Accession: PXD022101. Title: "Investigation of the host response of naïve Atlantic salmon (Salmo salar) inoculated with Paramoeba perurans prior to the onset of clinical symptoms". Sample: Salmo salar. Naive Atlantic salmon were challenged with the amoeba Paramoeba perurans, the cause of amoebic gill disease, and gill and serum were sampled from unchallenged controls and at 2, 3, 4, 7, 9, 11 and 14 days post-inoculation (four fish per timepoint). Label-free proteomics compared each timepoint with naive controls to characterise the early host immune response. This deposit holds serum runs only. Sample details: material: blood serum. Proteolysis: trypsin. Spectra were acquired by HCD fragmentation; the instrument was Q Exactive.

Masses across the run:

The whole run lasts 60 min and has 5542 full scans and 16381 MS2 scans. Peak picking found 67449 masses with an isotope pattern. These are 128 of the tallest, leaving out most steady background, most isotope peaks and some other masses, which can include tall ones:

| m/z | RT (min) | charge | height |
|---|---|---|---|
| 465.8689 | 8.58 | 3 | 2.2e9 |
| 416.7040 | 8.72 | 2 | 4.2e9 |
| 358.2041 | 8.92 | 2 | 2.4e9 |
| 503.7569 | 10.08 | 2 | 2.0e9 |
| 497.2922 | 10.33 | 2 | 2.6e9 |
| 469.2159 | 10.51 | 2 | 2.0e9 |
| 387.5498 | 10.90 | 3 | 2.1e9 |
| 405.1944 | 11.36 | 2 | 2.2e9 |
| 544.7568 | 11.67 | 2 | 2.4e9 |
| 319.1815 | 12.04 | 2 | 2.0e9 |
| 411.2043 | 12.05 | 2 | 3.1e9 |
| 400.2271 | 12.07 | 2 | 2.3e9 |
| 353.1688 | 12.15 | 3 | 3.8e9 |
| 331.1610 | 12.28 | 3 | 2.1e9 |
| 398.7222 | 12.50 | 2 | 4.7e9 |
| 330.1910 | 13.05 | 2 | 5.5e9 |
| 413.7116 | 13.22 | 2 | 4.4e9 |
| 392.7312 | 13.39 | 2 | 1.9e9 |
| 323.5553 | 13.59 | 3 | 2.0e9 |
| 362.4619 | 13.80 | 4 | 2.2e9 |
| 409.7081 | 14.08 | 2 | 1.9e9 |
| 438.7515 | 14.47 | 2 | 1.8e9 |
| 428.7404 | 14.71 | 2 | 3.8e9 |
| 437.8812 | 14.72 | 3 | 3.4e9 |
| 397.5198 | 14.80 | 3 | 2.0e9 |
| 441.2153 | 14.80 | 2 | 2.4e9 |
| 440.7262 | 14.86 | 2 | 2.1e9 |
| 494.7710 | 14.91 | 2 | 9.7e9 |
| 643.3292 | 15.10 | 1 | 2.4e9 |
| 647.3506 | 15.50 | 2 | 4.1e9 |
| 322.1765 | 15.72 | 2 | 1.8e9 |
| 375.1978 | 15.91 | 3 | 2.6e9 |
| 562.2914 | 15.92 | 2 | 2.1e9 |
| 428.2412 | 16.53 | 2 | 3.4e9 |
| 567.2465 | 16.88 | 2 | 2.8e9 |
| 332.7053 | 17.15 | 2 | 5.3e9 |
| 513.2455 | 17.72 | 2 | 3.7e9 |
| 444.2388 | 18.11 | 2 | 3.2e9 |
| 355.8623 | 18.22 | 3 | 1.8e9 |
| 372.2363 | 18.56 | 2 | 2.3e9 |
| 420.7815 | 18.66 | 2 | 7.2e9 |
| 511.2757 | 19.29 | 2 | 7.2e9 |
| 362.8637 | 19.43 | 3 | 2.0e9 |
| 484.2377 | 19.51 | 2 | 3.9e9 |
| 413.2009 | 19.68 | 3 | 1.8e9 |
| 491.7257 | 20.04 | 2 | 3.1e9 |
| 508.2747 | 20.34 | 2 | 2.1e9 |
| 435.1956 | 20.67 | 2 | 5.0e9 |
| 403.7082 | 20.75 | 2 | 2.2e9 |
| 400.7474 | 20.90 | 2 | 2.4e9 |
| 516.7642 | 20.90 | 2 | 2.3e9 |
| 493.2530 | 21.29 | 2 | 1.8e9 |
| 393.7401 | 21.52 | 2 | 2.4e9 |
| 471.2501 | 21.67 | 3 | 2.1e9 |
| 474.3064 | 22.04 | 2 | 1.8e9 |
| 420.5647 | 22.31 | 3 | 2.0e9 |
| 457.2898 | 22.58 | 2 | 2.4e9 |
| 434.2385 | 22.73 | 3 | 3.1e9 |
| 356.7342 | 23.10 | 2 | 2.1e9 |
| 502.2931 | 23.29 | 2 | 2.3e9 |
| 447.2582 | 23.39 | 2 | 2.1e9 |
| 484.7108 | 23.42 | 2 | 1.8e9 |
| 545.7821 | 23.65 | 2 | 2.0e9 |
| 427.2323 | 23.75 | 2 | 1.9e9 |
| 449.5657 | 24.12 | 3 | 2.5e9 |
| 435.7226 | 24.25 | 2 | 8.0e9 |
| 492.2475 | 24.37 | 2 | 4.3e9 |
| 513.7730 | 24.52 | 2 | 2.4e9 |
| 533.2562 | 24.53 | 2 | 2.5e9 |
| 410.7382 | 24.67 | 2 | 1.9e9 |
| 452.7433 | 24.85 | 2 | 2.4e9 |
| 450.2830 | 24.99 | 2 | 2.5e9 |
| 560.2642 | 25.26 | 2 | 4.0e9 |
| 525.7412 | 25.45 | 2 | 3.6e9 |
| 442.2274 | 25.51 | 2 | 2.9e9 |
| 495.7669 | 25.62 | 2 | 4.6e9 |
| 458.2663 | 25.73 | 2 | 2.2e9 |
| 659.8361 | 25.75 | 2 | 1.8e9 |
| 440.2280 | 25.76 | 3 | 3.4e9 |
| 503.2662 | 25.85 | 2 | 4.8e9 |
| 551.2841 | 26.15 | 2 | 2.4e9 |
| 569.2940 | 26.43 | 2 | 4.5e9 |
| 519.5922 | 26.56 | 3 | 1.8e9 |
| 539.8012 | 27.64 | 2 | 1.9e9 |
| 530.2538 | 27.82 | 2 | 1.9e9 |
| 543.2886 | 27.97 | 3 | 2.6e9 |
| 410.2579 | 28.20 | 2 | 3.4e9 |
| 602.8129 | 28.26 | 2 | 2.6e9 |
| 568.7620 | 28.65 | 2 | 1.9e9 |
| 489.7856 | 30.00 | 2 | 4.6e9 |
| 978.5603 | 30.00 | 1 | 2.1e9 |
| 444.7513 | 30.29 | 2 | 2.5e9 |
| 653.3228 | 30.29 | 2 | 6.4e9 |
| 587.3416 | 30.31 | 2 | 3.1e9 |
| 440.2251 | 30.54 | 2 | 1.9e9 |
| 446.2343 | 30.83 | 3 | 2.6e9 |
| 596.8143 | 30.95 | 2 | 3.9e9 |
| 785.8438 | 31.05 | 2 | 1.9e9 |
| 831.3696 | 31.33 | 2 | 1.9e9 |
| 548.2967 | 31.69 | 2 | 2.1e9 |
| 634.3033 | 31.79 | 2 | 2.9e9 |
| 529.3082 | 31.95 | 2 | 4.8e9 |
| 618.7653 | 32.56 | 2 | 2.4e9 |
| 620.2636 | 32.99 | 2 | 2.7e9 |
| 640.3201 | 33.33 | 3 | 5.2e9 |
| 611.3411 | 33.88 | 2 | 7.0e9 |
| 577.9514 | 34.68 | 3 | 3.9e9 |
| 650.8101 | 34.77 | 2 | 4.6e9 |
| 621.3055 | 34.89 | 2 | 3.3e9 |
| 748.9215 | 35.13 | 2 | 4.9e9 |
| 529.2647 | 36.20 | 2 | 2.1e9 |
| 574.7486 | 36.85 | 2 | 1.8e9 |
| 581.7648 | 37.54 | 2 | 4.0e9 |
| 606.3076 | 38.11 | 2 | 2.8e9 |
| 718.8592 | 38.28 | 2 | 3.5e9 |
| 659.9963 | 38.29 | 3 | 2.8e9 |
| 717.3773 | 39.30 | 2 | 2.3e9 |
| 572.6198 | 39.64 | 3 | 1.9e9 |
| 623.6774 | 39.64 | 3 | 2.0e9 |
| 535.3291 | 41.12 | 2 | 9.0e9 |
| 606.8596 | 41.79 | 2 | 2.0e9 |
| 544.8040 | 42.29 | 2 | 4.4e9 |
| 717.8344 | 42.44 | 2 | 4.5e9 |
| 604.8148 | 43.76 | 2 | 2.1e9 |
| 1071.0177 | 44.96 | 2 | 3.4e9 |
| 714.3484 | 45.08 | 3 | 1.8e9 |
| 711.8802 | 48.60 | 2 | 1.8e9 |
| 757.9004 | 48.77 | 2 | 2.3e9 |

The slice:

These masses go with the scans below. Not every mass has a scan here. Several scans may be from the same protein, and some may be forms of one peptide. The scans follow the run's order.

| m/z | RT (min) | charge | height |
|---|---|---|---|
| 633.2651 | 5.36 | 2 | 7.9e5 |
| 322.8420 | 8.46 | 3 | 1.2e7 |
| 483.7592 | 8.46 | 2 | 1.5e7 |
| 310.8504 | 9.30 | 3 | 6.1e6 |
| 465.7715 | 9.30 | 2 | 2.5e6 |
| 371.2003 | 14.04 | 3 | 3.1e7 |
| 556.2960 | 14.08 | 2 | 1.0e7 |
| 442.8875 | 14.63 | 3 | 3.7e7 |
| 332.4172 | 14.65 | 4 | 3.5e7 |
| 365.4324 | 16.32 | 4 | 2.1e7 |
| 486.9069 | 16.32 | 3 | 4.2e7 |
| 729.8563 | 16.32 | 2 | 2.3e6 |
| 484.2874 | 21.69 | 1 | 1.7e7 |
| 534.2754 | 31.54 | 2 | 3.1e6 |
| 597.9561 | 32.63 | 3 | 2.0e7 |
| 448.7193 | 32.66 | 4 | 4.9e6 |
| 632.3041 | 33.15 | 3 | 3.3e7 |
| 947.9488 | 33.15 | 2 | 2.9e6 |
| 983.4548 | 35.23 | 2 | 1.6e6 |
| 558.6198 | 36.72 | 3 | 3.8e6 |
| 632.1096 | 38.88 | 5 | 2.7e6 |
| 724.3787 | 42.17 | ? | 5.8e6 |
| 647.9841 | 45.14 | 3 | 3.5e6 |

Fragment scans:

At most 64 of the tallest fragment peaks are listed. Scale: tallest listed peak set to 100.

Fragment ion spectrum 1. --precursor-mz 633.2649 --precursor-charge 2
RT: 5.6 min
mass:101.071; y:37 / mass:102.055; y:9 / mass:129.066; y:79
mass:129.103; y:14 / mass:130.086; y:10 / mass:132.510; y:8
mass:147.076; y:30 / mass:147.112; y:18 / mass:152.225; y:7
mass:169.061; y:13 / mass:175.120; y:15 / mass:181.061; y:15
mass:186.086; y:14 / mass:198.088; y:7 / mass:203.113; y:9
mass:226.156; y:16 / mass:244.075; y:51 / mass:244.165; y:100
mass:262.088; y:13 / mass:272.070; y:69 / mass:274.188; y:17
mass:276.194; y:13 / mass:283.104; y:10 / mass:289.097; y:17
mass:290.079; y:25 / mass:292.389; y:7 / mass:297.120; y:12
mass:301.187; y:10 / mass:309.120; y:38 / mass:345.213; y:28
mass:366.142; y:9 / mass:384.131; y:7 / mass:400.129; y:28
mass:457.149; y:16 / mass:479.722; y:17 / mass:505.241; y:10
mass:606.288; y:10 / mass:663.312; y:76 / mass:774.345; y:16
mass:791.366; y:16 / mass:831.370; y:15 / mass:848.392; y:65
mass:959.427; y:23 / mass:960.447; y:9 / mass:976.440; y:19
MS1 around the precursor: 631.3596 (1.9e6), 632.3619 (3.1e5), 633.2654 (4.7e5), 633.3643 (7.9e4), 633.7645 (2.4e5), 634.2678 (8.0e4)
First choice: EC[+57.0215]QGQGTC[+57.0215]TPK, near certain
Protein: Properdin (LOC106566833, A0A1S3LII4)
Peak annotations: 101.071 = imm. Q, 102.055 = a1, 129.103 = y1-H2O, 130.086 = y1-NH3, 147.112 = y1, 186.086 = QG internal, 226.156 = y2-H2O, 244.165 = y2, 262.088 = a2, 272.070 = b2-H2O, 289.097 = C[+57.0215]Q internal, 290.079 = b2, 345.213 = y3, 400.129 = b3-H2O, 457.149 = b4-H2O, 479.722 = y9-H2O²⁺, 505.241 = y4, 606.288 = y5, 663.312 = y6, 774.345 = y7-NH3, 791.366 = y7, 831.370 = y8-NH3, 848.392 = y8, 959.427 = y9-NH3, 976.440 = y9

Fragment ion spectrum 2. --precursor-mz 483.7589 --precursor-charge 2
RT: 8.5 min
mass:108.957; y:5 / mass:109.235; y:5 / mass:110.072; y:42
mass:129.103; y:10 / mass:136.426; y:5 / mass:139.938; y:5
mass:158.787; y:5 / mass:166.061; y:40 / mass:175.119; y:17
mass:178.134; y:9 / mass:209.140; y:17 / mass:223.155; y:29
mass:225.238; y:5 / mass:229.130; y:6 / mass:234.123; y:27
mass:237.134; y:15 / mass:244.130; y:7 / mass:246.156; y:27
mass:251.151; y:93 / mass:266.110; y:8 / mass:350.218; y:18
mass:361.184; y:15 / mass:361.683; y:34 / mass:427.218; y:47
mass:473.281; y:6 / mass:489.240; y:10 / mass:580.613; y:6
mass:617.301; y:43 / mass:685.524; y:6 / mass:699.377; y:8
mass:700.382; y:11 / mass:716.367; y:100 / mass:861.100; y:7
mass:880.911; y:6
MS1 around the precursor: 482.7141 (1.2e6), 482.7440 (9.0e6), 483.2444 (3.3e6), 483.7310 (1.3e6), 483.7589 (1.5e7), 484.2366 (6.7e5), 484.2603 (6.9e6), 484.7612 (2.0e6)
First choice: LHVQNEAR, near certain
Protein: Sulfhydryl oxidase (LOC106584316, A0A1S3PBL0)
Peak annotations: 110.072 = imm. H, 175.119 = y1, 209.140 = HV-CO internal, 223.155 = a2, 229.130 = y2-NH3, 237.134 = HV internal, 246.156 = y2, 251.151 = b2, 350.218 = b3, 361.184 = b6²⁺, 427.218 = y7²⁺, 489.240 = y4, 617.301 = y5, 716.367 = y6

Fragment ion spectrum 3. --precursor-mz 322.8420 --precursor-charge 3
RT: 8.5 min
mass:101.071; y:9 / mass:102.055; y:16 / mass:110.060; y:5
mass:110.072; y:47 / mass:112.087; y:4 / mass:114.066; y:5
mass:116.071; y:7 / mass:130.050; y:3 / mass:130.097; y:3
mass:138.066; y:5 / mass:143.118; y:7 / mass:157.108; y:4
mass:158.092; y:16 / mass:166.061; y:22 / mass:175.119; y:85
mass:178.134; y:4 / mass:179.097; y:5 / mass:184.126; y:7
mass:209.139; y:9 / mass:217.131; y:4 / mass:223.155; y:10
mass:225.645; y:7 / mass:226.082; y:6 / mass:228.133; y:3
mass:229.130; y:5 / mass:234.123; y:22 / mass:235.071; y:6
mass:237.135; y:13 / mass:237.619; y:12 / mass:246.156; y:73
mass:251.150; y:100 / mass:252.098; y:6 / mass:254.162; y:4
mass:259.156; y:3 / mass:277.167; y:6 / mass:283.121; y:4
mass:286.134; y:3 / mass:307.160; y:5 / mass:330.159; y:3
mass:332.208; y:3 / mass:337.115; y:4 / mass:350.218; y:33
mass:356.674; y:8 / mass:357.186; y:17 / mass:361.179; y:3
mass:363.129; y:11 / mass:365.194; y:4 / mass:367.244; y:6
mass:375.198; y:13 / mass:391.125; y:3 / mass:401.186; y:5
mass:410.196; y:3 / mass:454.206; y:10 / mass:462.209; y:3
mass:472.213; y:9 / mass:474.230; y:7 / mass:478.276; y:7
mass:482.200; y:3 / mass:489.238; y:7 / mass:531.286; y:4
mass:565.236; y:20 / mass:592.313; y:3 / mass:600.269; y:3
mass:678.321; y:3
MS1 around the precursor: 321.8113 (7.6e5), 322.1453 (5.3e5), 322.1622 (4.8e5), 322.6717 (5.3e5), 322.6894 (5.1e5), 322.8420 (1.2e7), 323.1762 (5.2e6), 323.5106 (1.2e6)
Same neutral mass as scan 2, at another charge and at about the same time. Shared peaks include that scan's b2, b3, y1, y2 and y4.
First choice: LHVQNEAR, near certain
Protein: Sulfhydryl oxidase (LOC106584316, A0A1S3PBL0)
Peak annotations: 101.071 = imm. Q, 102.055 = imm. E, 110.072 = imm. H, 112.087 = imm. R-NH3, 157.108 = y1-H2O, 158.092 = y1-NH3, 175.119 = y1, 179.097 = y3-H2O²⁺, 209.139 = HV-CO internal, 223.155 = a2, 228.133 = VQ internal, 229.130 = y2-NH3, 237.135 = HV internal, 246.156 = y2, 251.150 = b2, 332.208 = b3-H2O, 350.218 = b3, 357.186 = y3-H2O, 365.194 = HVQ internal, 375.198 = y3, 472.213 = y4-NH3, 478.276 = b4, 489.238 = y4, 592.313 = b5, 600.269 = y5-NH3

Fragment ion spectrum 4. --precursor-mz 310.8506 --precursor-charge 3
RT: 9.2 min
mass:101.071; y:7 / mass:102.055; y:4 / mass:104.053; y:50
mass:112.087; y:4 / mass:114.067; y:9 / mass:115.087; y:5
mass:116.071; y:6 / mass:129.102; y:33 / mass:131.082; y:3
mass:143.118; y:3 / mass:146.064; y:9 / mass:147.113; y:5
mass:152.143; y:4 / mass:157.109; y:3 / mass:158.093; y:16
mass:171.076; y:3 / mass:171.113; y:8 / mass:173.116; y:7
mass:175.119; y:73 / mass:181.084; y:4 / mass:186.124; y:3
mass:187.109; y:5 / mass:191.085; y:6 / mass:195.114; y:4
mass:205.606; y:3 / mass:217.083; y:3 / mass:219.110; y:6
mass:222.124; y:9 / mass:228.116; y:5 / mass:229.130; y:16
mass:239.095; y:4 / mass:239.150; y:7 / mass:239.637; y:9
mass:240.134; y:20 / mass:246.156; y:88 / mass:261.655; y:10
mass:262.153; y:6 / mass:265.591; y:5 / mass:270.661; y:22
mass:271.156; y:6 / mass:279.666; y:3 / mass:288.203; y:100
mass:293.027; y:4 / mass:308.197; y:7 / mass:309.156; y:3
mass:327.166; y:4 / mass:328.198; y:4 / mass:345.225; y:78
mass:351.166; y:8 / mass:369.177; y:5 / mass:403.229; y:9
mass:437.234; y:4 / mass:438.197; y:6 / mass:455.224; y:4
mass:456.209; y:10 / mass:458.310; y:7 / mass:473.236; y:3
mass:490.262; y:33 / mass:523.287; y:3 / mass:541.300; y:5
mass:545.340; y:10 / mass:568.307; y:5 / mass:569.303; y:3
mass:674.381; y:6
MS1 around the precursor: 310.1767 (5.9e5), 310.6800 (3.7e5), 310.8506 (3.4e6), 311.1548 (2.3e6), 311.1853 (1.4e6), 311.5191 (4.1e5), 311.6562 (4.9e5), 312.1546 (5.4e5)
First choice: QKESLVAR, near certain
Protein: Sulfhydryl oxidase (LOC106584316, A0A1S3PBL0)
Peak annotations: 101.071 = a1, 102.055 = imm. E, 112.087 = imm. R-NH3, 143.118 = VA-CO internal, 157.109 = y1-H2O, 158.093 = y1-NH3, 171.113 = VA internal, 173.116 = y3²⁺, 175.119 = y1, 217.083 = ES internal, 228.116 = b4-H2O²⁺, 229.130 = y2-NH3, 239.150 = b2-H2O, 240.134 = b2-NH3, 246.156 = y2, 328.198 = y3-NH3, 345.225 = y3, 369.177 = b3-NH3, 455.224 = b4-H2O, 456.209 = b4-NH3, 458.310 = y4, 473.236 = b4, 545.340 = y5, 568.307 = b5-H2O, 674.381 = y6

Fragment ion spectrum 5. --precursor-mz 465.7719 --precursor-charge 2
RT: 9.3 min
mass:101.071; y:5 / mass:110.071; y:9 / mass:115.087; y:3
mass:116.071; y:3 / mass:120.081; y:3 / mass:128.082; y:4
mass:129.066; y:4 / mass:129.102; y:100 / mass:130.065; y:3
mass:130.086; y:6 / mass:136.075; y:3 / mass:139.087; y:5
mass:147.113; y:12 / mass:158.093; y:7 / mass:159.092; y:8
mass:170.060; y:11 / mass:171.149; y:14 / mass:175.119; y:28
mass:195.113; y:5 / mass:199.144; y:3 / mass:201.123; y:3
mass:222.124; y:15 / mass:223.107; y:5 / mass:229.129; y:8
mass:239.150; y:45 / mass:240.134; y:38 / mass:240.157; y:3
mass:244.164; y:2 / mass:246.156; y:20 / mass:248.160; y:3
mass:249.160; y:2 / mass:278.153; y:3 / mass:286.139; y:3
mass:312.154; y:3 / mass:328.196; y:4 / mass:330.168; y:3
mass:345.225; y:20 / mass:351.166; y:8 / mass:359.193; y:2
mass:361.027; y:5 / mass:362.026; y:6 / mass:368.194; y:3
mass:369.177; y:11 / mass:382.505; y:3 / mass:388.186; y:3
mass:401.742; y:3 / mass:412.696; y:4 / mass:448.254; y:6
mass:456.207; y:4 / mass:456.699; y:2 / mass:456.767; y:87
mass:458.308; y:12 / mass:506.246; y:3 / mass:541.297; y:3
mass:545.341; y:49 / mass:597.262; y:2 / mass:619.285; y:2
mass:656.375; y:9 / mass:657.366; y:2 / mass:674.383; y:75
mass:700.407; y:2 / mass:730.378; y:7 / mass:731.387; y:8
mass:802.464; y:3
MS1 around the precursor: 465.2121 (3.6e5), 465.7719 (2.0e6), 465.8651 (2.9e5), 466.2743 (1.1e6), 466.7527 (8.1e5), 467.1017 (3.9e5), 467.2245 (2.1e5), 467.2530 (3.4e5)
The same neutral mass as scan 4, at another charge and at about the same time. Shared peaks include scan 4's y1, y2, y3, y4, y5 and y6.
First choice: QKESLVAR, near certain
Protein: Sulfhydryl oxidase (LOC106584316, A0A1S3PBL0)
Peak annotations: 101.071 = a1, 158.093 = y1-NH3, 175.119 = y1, 201.123 = SL internal, 229.129 = y2-NH3, 239.150 = b2-H2O, 240.134 = b2-NH3, 246.156 = y2, 312.154 = ESL-H2O internal, 328.196 = y3-NH3, 330.168 = ESL internal, 345.225 = y3, 368.194 = b3-H2O, 369.177 = b3-NH3, 401.742 = y7²⁺, 456.207 = b4-NH3, 456.767 = prec-H2O²⁺, 458.308 = y4, 545.341 = y5, 656.375 = y6-H2O, 674.383 = y6

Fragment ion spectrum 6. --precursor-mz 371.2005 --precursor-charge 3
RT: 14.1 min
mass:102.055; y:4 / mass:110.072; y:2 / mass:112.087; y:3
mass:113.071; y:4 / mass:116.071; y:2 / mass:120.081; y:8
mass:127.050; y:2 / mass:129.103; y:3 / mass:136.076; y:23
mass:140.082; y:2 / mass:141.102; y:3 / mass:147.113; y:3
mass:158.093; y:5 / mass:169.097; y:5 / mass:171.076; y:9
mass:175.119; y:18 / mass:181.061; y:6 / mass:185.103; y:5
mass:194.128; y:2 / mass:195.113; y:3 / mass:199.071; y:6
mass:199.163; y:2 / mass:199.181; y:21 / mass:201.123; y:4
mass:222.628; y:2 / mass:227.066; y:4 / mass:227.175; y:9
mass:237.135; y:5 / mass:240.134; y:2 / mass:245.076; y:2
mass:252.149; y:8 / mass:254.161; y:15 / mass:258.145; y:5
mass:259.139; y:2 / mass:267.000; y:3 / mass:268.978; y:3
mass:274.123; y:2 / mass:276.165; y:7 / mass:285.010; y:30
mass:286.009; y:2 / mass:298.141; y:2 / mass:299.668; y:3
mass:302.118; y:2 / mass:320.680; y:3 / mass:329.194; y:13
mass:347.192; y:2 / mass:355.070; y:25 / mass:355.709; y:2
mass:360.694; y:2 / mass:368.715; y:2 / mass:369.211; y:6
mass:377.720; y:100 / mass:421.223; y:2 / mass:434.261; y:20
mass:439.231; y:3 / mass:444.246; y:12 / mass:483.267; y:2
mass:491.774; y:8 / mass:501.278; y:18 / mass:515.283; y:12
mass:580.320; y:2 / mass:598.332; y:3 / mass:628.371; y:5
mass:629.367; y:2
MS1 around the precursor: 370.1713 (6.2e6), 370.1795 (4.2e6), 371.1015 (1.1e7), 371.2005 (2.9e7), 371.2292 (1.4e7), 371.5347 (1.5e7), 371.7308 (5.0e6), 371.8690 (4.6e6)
First choice: EDLPRPTQR, near certain
Protein: Properdin (LOC106566833, A0A1S3LII4)
Peak annotations: 102.055 = a1, 112.087 = imm. R-NH3, 158.093 = y1-NH3, 175.119 = y1, 227.066 = b2-H2O, 245.076 = b2, 252.149 = y6³⁺, 254.161 = PR internal, 320.680 = y5-NH3²⁺, 329.194 = y5²⁺, 368.715 = y6-H2O²⁺, 377.720 = y6²⁺, 434.261 = y7²⁺, 483.267 = y4-H2O, 491.774 = y8²⁺, 501.278 = y4, 580.320 = PRPTQ internal

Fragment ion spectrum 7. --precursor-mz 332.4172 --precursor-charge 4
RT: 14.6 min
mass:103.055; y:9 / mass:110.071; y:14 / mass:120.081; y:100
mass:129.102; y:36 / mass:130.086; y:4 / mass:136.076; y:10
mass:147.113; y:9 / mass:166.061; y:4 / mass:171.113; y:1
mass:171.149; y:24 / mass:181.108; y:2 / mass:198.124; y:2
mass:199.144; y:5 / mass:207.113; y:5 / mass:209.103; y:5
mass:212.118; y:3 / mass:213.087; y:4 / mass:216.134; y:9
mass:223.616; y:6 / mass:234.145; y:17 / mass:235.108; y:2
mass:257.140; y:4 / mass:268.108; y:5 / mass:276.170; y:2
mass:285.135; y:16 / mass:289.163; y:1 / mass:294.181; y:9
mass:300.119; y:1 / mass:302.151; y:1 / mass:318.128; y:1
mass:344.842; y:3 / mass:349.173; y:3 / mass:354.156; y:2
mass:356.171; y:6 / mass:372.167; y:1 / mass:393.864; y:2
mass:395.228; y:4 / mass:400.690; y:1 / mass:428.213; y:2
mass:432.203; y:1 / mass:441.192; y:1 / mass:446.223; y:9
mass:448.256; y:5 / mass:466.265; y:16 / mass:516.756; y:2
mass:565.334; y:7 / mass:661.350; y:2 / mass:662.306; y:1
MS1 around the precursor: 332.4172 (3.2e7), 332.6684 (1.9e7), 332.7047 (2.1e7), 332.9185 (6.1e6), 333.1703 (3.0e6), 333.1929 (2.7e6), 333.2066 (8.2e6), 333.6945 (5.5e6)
First choice: FFHAYSKPDSK, near certain
Protein: Sulfhydryl oxidase (LOC106584316, A0A1S3PBL0)
Peak annotations: 110.071 = imm. H, 120.081 = imm. F, 129.102 = y1-H2O, 130.086 = y1-NH3, 136.076 = imm. Y, 147.113 = y1, 181.108 = HA-CO internal, 207.113 = AY-CO internal, 209.103 = HA internal, 213.087 = PD internal, 216.134 = y2-H2O, 223.616 = y4²⁺, 234.145 = y2, 235.108 = AY internal, 257.140 = FH-CO internal, 285.135 = FH internal, 300.119 = PDS internal, 344.842 = y9³⁺, 349.173 = y3, 356.171 = FHA internal, 372.167 = HAY internal, 393.864 = y10³⁺, 428.213 = y4-H2O, 432.203 = b3, 446.223 = y4, 516.756 = y9²⁺, 661.350 = y6

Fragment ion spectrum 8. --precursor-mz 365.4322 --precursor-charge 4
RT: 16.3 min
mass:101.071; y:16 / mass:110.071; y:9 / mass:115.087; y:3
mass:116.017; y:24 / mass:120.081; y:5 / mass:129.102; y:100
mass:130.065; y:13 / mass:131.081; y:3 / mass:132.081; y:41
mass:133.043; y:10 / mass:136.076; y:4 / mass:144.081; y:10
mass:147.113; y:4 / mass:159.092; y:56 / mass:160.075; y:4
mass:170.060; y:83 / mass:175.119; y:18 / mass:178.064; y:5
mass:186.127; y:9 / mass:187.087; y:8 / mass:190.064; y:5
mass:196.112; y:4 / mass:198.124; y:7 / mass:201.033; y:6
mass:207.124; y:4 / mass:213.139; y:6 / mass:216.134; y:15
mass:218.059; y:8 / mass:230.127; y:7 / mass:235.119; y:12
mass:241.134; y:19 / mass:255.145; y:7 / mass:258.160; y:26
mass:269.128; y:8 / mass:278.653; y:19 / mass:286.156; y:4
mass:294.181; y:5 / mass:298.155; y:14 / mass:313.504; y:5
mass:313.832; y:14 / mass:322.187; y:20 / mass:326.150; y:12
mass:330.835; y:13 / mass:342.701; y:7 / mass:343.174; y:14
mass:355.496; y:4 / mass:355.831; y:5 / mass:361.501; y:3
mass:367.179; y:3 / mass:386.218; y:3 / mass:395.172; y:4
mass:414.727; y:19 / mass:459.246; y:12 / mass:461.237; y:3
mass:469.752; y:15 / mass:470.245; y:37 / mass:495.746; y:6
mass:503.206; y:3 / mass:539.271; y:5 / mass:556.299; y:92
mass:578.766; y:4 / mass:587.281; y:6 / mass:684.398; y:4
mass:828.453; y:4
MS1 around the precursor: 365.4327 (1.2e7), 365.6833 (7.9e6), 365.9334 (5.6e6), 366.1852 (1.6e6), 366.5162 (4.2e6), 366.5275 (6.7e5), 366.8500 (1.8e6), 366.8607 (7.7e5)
First choice: WVGC[+57.0215]QGSKPHFR, near certain
Protein: Sulfhydryl oxidase (LOC106584316, A0A1S3PBL0)
Peak annotations: 101.071 = imm. Q, 110.071 = imm. H, 120.081 = imm. F, 133.043 = imm. C(cam), 159.092 = imm. W, 175.119 = y1, 190.064 = GC[+57.0215]-CO internal, 198.124 = SK-H2O internal, 207.124 = PH-CO internal, 216.134 = SK internal, 218.059 = GC[+57.0215] internal, 230.127 = y3²⁺, 235.119 = PH internal, 258.160 = a2, 278.653 = y4²⁺, 286.156 = b2, 322.187 = y2, 342.701 = y5²⁺, 343.174 = b3, 386.218 = y6²⁺, 414.727 = y7²⁺, 459.246 = y3, 469.752 = y8-H2O²⁺, 470.245 = y8-NH3²⁺, 503.206 = b4, 539.271 = y4-NH3, 556.299 = y4, 578.766 = y10-NH3²⁺, 587.281 = y10²⁺, 684.398 = y5, 828.453 = y7

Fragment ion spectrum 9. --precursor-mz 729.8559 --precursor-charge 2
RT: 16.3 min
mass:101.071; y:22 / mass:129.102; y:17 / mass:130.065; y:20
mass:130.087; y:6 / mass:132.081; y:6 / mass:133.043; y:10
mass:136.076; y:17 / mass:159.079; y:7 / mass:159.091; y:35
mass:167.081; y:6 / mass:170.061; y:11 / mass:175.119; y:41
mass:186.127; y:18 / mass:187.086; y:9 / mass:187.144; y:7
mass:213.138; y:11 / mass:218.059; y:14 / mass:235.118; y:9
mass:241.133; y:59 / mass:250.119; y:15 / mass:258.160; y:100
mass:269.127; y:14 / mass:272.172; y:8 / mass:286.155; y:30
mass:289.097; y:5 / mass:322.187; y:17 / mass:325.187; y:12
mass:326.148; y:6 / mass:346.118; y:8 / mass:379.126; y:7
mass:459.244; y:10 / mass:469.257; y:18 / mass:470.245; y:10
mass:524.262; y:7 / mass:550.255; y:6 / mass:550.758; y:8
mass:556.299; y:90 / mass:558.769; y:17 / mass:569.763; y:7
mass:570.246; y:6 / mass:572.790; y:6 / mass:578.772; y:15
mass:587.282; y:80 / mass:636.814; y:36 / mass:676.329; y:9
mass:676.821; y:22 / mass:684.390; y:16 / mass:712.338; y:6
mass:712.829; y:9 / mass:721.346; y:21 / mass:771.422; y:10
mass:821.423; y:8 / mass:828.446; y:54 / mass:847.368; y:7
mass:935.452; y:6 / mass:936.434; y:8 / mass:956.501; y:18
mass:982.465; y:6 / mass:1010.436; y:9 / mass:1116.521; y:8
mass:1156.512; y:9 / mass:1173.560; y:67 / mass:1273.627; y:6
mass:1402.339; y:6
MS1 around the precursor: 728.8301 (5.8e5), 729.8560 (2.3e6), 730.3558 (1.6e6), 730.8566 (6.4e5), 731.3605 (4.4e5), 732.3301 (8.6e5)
The same neutral mass as scan 8, at another charge and at about the same time. The peaks in common include that scan's b2, y1, y2, y3, y4, y5, y7 and y10²⁺.
First choice: WVGC[+57.0215]QGSKPHFR, near certain
Protein: Sulfhydryl oxidase (LOC106584316, A0A1S3PBL0)
Peak annotations: 101.071 = imm. Q, 133.043 = imm. C(cam), 159.091 = imm. W, 175.119 = y1, 218.059 = GC[+57.0215] internal, 235.118 = PH internal, 258.160 = a2, 286.155 = b2, 289.097 = C[+57.0215]Q internal, 322.187 = y2, 346.118 = GC[+57.0215]Q internal, 459.244 = y3, 470.245 = y8-NH3²⁺, 550.255 = y9-NH3²⁺, 550.758 = y9-NH3²⁺+i, 556.299 = y4, 558.769 = y9²⁺, 578.772 = y10-NH3²⁺, 587.282 = y10²⁺, 636.814 = y11²⁺, 684.390 = y5, 721.346 = prec-NH3²⁺, 771.422 = y6, 828.446 = y7, 956.501 = y8, 982.465 = b9-H2O, 1116.521 = y9, 1173.560 = y10

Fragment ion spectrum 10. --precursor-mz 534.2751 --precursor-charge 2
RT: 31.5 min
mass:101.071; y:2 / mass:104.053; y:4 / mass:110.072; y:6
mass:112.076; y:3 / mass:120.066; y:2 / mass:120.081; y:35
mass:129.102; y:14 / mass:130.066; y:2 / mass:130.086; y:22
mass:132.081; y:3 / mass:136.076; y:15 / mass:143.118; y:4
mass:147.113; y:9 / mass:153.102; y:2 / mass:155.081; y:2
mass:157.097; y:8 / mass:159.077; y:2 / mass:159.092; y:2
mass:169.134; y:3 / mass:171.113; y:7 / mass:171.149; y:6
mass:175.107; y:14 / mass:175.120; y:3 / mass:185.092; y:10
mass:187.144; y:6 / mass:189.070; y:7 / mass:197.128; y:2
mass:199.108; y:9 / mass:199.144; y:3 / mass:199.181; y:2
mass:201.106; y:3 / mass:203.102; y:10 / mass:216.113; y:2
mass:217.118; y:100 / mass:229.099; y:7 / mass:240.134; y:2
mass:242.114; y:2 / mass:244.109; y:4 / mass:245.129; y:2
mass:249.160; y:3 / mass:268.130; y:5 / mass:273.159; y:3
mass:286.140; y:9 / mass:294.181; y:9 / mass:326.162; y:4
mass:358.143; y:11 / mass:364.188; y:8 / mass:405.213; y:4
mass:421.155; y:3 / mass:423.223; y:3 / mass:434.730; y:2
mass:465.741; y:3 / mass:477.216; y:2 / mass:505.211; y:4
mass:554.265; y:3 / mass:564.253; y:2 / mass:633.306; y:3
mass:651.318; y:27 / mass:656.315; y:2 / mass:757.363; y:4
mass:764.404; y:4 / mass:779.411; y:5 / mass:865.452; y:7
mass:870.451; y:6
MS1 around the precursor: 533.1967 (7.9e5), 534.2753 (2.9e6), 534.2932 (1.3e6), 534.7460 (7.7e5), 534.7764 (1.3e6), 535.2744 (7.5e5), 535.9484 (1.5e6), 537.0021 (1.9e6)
First choice: TTTLPMEFK, near certain
Protein: CCN family member 2 (LOC106597308, A0ABM3CYH3)
Peak annotations: 104.053 = imm. M, 120.081 = imm. F, 129.102 = y1-H2O, 130.086 = y1-NH3, 147.113 = y1, 175.107 = a2, 185.092 = b2-H2O, 203.102 = b2, 286.140 = b3-H2O, 294.181 = y2, 326.162 = y5²⁺, 358.143 = PME internal, 405.213 = y3-H2O, 423.223 = y3, 505.211 = PMEF internal, 554.265 = y4, 633.306 = y5-H2O, 651.318 = y5, 764.404 = y6, 865.452 = y7

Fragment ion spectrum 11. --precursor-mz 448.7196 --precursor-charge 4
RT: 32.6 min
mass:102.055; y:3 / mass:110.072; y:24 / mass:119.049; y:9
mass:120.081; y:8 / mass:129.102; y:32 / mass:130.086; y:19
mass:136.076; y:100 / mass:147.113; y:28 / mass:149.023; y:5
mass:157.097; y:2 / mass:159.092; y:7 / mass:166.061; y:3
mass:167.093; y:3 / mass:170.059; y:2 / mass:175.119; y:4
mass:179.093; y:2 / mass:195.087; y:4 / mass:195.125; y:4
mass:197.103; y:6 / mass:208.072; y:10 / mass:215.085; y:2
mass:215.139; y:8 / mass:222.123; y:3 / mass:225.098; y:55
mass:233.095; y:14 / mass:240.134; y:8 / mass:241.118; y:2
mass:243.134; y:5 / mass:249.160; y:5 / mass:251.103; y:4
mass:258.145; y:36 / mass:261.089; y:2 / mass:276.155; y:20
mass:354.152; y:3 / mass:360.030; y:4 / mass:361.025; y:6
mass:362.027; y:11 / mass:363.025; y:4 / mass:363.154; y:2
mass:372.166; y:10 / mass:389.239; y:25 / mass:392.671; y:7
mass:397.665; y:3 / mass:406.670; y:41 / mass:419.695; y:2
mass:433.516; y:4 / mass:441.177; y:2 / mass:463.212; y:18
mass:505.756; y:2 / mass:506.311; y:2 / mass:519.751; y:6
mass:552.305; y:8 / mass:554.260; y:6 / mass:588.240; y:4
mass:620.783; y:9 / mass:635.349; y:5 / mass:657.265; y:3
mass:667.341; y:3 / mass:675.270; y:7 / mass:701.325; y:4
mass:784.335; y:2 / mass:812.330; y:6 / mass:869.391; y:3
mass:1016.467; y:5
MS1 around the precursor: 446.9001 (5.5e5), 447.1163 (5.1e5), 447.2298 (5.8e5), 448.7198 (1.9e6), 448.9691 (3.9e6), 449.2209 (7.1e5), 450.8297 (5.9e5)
First choice: SHFSSEHLLSDYLEK, near certain
Protein: Sulfhydryl oxidase (LOC106584316, A0A1S3PBL0)
Peak annotations: 102.055 = imm. E, 110.072 = imm. H, 120.081 = imm. F, 129.102 = y1-H2O, 130.086 = y1-NH3, 136.076 = imm. Y, 147.113 = y1, 195.125 = y3²⁺, 197.103 = a2, 215.139 = LE-CO internal, 225.098 = b2, 243.134 = LE internal, 258.145 = y2-H2O, 276.155 = y2, 372.166 = b3, 389.239 = y3, 397.665 = b7-H2O²⁺, 406.670 = b7²⁺, 463.212 = b8²⁺, 519.751 = b9²⁺, 552.305 = y4, 554.260 = b10-H2O²⁺, 620.783 = b11²⁺, 657.265 = b6-H2O, 675.270 = b6, 784.335 = a7, 812.330 = b7

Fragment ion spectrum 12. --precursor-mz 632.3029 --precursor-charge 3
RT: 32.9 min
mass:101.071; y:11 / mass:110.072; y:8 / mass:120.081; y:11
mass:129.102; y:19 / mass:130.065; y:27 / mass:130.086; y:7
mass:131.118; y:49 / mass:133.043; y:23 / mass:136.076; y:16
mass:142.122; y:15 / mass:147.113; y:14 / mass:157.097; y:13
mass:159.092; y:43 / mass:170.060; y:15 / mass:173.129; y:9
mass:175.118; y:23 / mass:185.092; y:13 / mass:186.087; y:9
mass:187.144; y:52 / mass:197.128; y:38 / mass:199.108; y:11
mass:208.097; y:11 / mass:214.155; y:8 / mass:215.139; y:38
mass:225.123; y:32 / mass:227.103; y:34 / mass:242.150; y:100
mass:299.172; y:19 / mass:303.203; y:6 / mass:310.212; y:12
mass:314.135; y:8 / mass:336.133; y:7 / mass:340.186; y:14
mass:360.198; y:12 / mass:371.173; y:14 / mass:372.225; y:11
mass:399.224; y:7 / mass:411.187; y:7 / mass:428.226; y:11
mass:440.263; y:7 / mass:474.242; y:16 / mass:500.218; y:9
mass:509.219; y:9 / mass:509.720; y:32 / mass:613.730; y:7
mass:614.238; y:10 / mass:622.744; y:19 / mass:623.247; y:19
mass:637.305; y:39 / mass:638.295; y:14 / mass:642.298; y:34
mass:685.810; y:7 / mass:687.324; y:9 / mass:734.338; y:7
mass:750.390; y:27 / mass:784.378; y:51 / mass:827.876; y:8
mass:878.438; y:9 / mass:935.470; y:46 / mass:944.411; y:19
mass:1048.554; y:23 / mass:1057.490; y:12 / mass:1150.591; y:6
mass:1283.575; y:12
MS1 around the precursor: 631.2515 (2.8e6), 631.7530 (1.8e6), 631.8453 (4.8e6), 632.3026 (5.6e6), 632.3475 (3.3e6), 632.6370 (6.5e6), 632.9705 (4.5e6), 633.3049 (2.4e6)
First choice: IQWPSPELC[+57.0215]PSC[+57.0215]HGVK, near certain
Protein: Sulfhydryl oxidase (LOC106584316, A0A1S3PBL0)
Peak annotations: 101.071 = imm. Q, 110.072 = imm. H, 129.102 = y1-H2O, 130.086 = y1-NH3, 133.043 = imm. C(cam), 147.113 = y1, 159.092 = imm. W, 214.155 = a2, 225.123 = b2-NH3, 242.150 = b2, 303.203 = y3, 314.135 = SPE internal, 340.186 = PEL internal, 371.173 = WPS internal, 411.187 = PSPE internal, 428.226 = b3, 440.263 = y4, 500.218 = PELC[+57.0215] internal, 642.298 = y11²⁺, 685.810 = y12²⁺, 687.324 = y6, 734.338 = y13²⁺, 784.378 = y7, 944.411 = y8, 1057.490 = y9, 1283.575 = y11

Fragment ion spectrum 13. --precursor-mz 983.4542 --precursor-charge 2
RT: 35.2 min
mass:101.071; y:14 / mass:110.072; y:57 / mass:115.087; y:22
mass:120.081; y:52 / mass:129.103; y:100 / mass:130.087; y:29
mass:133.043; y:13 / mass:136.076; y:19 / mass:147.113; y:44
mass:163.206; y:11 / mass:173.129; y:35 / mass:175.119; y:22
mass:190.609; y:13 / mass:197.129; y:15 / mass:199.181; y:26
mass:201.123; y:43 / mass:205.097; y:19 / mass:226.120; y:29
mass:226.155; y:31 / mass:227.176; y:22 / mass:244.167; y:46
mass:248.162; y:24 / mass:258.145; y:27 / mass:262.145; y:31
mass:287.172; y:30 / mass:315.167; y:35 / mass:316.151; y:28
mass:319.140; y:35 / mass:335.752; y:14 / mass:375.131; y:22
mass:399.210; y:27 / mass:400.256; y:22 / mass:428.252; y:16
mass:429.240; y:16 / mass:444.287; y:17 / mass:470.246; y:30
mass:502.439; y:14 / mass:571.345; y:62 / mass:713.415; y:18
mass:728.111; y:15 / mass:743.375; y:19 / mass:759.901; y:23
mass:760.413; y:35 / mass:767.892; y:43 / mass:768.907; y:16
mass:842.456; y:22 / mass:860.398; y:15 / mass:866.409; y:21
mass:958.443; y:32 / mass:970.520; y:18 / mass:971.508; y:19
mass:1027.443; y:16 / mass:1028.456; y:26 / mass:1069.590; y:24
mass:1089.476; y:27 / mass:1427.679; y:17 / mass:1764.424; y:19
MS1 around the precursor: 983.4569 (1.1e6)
First choice: FGNYGPQLMSNTWAHSR, near certain
Protein: Inter-alpha-trypsin inhibitor heavy chain H3 (LOC106582936, A0A1S3P3C3)
Peak annotations: 101.071 = imm. Q, 110.072 = imm. H, 120.081 = imm. F, 136.076 = imm. Y, 175.119 = y1, 205.097 = b2, 319.140 = b3, 399.210 = y3, 470.246 = y4, 860.398 = b8-NH3, 958.443 = y8, 1089.476 = y9, 1427.679 = y12

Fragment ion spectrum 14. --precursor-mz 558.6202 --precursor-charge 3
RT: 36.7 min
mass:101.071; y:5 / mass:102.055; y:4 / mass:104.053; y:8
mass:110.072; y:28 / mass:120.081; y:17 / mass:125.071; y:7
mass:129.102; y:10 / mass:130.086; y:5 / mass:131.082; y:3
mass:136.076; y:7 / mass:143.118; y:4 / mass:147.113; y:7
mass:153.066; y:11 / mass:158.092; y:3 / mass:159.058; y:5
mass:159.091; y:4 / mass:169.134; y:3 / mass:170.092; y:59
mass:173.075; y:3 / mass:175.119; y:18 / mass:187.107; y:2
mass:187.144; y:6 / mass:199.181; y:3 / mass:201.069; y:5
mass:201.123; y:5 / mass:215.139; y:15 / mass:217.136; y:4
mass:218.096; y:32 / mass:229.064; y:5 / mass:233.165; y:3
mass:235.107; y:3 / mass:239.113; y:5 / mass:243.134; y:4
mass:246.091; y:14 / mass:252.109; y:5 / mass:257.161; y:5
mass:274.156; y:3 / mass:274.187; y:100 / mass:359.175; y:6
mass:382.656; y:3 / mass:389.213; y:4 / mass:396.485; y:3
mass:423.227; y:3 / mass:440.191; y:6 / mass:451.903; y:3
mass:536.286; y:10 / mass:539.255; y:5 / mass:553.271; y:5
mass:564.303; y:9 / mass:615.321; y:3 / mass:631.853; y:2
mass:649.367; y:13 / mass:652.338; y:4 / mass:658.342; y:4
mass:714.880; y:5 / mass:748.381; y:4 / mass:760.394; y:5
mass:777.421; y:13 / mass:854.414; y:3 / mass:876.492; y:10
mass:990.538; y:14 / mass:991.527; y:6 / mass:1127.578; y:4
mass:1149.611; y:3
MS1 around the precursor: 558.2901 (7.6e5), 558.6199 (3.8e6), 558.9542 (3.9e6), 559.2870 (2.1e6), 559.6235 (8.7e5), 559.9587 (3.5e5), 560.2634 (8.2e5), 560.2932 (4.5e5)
First choice: NMLSTHNVQLFDVR, near certain
Protein: Thiosulfate sulfurtransferase KAT (KAT, B5X5T1)
Peak annotations: 101.071 = imm. Q, 104.053 = imm. M, 110.072 = imm. H, 120.081 = imm. F, 158.092 = y1-NH3, 175.119 = y1, 201.123 = LS internal, 218.096 = a2, 229.064 = b2-NH3, 239.113 = TH internal, 246.091 = b2, 252.109 = HN internal, 257.161 = y2-NH3, 274.187 = y2, 359.175 = b3, 389.213 = y3, 440.191 = STHN internal, 536.286 = y4, 564.303 = y9²⁺, 649.367 = y5, 658.342 = y11²⁺, 714.880 = y12²⁺, 760.394 = y6-NH3, 777.421 = y6, 876.492 = y7, 990.538 = y8

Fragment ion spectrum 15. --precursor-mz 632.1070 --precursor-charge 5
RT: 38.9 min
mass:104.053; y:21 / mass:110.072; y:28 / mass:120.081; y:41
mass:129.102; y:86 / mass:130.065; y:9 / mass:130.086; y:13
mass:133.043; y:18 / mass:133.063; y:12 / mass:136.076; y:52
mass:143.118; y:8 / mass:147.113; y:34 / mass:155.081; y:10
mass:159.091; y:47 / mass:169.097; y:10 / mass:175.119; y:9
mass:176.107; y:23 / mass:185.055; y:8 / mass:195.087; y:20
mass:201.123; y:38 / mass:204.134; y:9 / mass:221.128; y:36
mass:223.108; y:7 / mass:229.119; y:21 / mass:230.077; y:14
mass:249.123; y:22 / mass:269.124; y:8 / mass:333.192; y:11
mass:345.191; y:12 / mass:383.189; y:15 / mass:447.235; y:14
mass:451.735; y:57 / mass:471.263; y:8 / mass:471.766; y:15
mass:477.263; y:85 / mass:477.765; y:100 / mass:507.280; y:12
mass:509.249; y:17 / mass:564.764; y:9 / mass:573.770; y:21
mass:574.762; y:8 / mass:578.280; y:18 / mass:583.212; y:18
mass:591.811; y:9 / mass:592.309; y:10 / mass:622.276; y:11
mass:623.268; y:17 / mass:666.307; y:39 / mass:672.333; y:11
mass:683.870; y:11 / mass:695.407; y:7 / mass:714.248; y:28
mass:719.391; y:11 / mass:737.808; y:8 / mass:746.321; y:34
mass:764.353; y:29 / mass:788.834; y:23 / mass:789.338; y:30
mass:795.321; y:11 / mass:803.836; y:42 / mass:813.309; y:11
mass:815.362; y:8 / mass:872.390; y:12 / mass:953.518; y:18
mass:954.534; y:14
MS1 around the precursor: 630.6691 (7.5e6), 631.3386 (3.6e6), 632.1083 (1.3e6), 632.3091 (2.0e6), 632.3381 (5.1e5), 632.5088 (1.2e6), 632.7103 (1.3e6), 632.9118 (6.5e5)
First choice: DIKEWKPAVDLAAIDC[+57.0215]ANEDNRPIC[+57.0215]SR, very likely
Protein: Sulfhydryl oxidase (LOC106584316, A0A1S3PBL0)
Peak annotations: 133.043 = imm. C(cam), 159.091 = imm. W, 175.119 = y1, 201.123 = a2, 229.119 = b2, 383.189 = PAVD internal, 451.735 = y7²⁺, 509.249 = y8²⁺, 564.764 = y9-H2O²⁺, 573.770 = y9²⁺, 591.811 = b10²⁺, 592.309 = b10²⁺+i, 622.276 = y10-NH3²⁺, 666.307 = y11²⁺, 672.333 = b5, 683.870 = b12²⁺, 719.391 = b13²⁺, 737.808 = y12-NH3²⁺, 746.321 = y12²⁺, 795.321 = y13-NH3²⁺, 803.836 = y13²⁺

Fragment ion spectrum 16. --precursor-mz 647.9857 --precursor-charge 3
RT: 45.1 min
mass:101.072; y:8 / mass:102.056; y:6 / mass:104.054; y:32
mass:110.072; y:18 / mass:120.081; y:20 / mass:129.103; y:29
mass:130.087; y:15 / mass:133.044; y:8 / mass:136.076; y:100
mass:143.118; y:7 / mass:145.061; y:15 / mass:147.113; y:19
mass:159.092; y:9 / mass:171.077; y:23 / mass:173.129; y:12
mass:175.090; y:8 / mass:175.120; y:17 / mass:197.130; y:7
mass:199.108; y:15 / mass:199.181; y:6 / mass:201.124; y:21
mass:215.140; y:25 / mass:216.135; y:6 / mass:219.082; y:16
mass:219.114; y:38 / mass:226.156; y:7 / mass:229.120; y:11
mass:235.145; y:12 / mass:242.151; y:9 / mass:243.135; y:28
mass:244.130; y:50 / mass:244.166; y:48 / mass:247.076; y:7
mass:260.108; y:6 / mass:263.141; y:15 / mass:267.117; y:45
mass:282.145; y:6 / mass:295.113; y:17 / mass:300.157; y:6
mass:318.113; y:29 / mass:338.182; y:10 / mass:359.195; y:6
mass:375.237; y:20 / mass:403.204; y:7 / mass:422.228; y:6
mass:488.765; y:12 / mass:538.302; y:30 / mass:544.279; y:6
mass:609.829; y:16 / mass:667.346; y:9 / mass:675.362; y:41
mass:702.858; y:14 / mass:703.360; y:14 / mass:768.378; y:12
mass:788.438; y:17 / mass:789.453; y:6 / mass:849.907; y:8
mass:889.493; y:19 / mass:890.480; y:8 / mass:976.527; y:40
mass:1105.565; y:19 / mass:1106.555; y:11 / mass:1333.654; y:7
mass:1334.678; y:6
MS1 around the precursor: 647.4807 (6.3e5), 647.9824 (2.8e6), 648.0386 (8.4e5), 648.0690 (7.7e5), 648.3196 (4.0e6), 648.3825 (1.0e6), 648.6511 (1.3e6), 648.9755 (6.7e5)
First choice: SGVYMADLESTLHYSLR, near certain
Protein: Sulfhydryl oxidase (LOC106584316, A0A1S3PBL0)
Peak annotations: 102.056 = imm. E, 104.054 = imm. M, 110.072 = imm. H, 136.076 = imm. Y, 145.061 = b2, 173.129 = SL-CO internal, 175.120 = y1, 197.130 = TL-H2O internal, 201.124 = SL internal, 215.140 = TL internal, 216.135 = a3, 229.120 = DL internal, 235.145 = VY-CO internal, 243.135 = LE internal, 244.130 = b3, 263.141 = VY internal, 267.117 = YM-CO internal, 295.113 = YM internal, 300.157 = ADL internal, 318.113 = MAD internal, 338.182 = y5²⁺, 375.237 = y3, 488.765 = y8²⁺, 538.302 = y4, 544.279 = y9-H2O²⁺, 609.829 = y10²⁺, 667.346 = y11²⁺, 675.362 = y5, 702.858 = y12²⁺, 703.360 = y12²⁺+i, 768.378 = y13²⁺, 788.438 = y6, 849.907 = y14²⁺, 889.493 = y7, 976.527 = y8, 1105.565 = y9, 1333.654 = y11

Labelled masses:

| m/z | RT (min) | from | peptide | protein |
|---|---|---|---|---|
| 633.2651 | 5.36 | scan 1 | EC[+57.0215]QGQGTC[+57.0215]TPK | Properdin (A0A1S3LII4) |
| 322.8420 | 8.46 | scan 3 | LHVQNEAR | Sulfhydryl oxidase (A0A1S3PBL0) |
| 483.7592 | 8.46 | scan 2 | LHVQNEAR | Sulfhydryl oxidase (A0A1S3PBL0) |
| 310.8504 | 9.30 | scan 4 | QKESLVAR | Sulfhydryl oxidase (A0A1S3PBL0) |
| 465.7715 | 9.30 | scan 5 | QKESLVAR | Sulfhydryl oxidase (A0A1S3PBL0) |
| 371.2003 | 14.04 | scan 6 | EDLPRPTQR | Properdin (A0A1S3LII4) |
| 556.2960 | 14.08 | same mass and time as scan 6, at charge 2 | EDLPRPTQR | Properdin (A0A1S3LII4) |
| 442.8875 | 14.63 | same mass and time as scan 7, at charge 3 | FFHAYSKPDSK | Sulfhydryl oxidase (A0A1S3PBL0) |
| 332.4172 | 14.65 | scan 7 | FFHAYSKPDSK | Sulfhydryl oxidase (A0A1S3PBL0) |
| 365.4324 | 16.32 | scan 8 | WVGC[+57.0215]QGSKPHFR | Sulfhydryl oxidase (A0A1S3PBL0) |
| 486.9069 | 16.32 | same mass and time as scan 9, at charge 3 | WVGC[+57.0215]QGSKPHFR | Sulfhydryl oxidase (A0A1S3PBL0) |
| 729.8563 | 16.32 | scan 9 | WVGC[+57.0215]QGSKPHFR | Sulfhydryl oxidase (A0A1S3PBL0) |
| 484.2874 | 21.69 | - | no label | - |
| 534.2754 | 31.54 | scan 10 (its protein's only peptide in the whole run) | TTTLPMEFK | CCN family member 2 (A0ABM3CYH3) (rests on one peptide) |
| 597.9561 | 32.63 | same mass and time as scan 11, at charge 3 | SHFSSEHLLSDYLEK | Sulfhydryl oxidase (A0A1S3PBL0) |
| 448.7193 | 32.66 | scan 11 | SHFSSEHLLSDYLEK | Sulfhydryl oxidase (A0A1S3PBL0) |
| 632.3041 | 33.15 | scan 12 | IQWPSPELC[+57.0215]PSC[+57.0215]HGVK | Sulfhydryl oxidase (A0A1S3PBL0) |
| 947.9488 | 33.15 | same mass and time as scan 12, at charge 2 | IQWPSPELC[+57.0215]PSC[+57.0215]HGVK | Sulfhydryl oxidase (A0A1S3PBL0) |
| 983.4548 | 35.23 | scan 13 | FGNYGPQLMSNTWAHSR | Inter-alpha-trypsin inhibitor heavy chain H3 (A0A1S3P3C3) |
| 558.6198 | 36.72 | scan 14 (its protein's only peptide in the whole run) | NMLSTHNVQLFDVR | KAT (rests on one peptide) |
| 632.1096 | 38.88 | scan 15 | DIKEWKPAVDLAAIDC[+57.0215]ANEDNRPIC[+57.0215]SR | Sulfhydryl oxidase (A0A1S3PBL0) |
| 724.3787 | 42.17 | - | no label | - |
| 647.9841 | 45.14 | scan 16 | SGVYMADLESTLHYSLR | Sulfhydryl oxidase (A0A1S3PBL0) |

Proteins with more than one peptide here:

- Scans 1 and 6: 2 peptides of Properdin (LOC106566833, A0A1S3LII4). These scans cover residues 92-102 and 203-211 of its 447 residues.
- Scans 2, 3, 4, 5, 7, 8, 9, 11, 12, 15 and 16: 8 peptides of Sulfhydryl oxidase (LOC106584316, A0A1S3PBL0). These scans cover residues 95-121, 132-142, 259-266, 307-323, 402-413, 507-522, 539-553 and 561-568 of its 812 residues.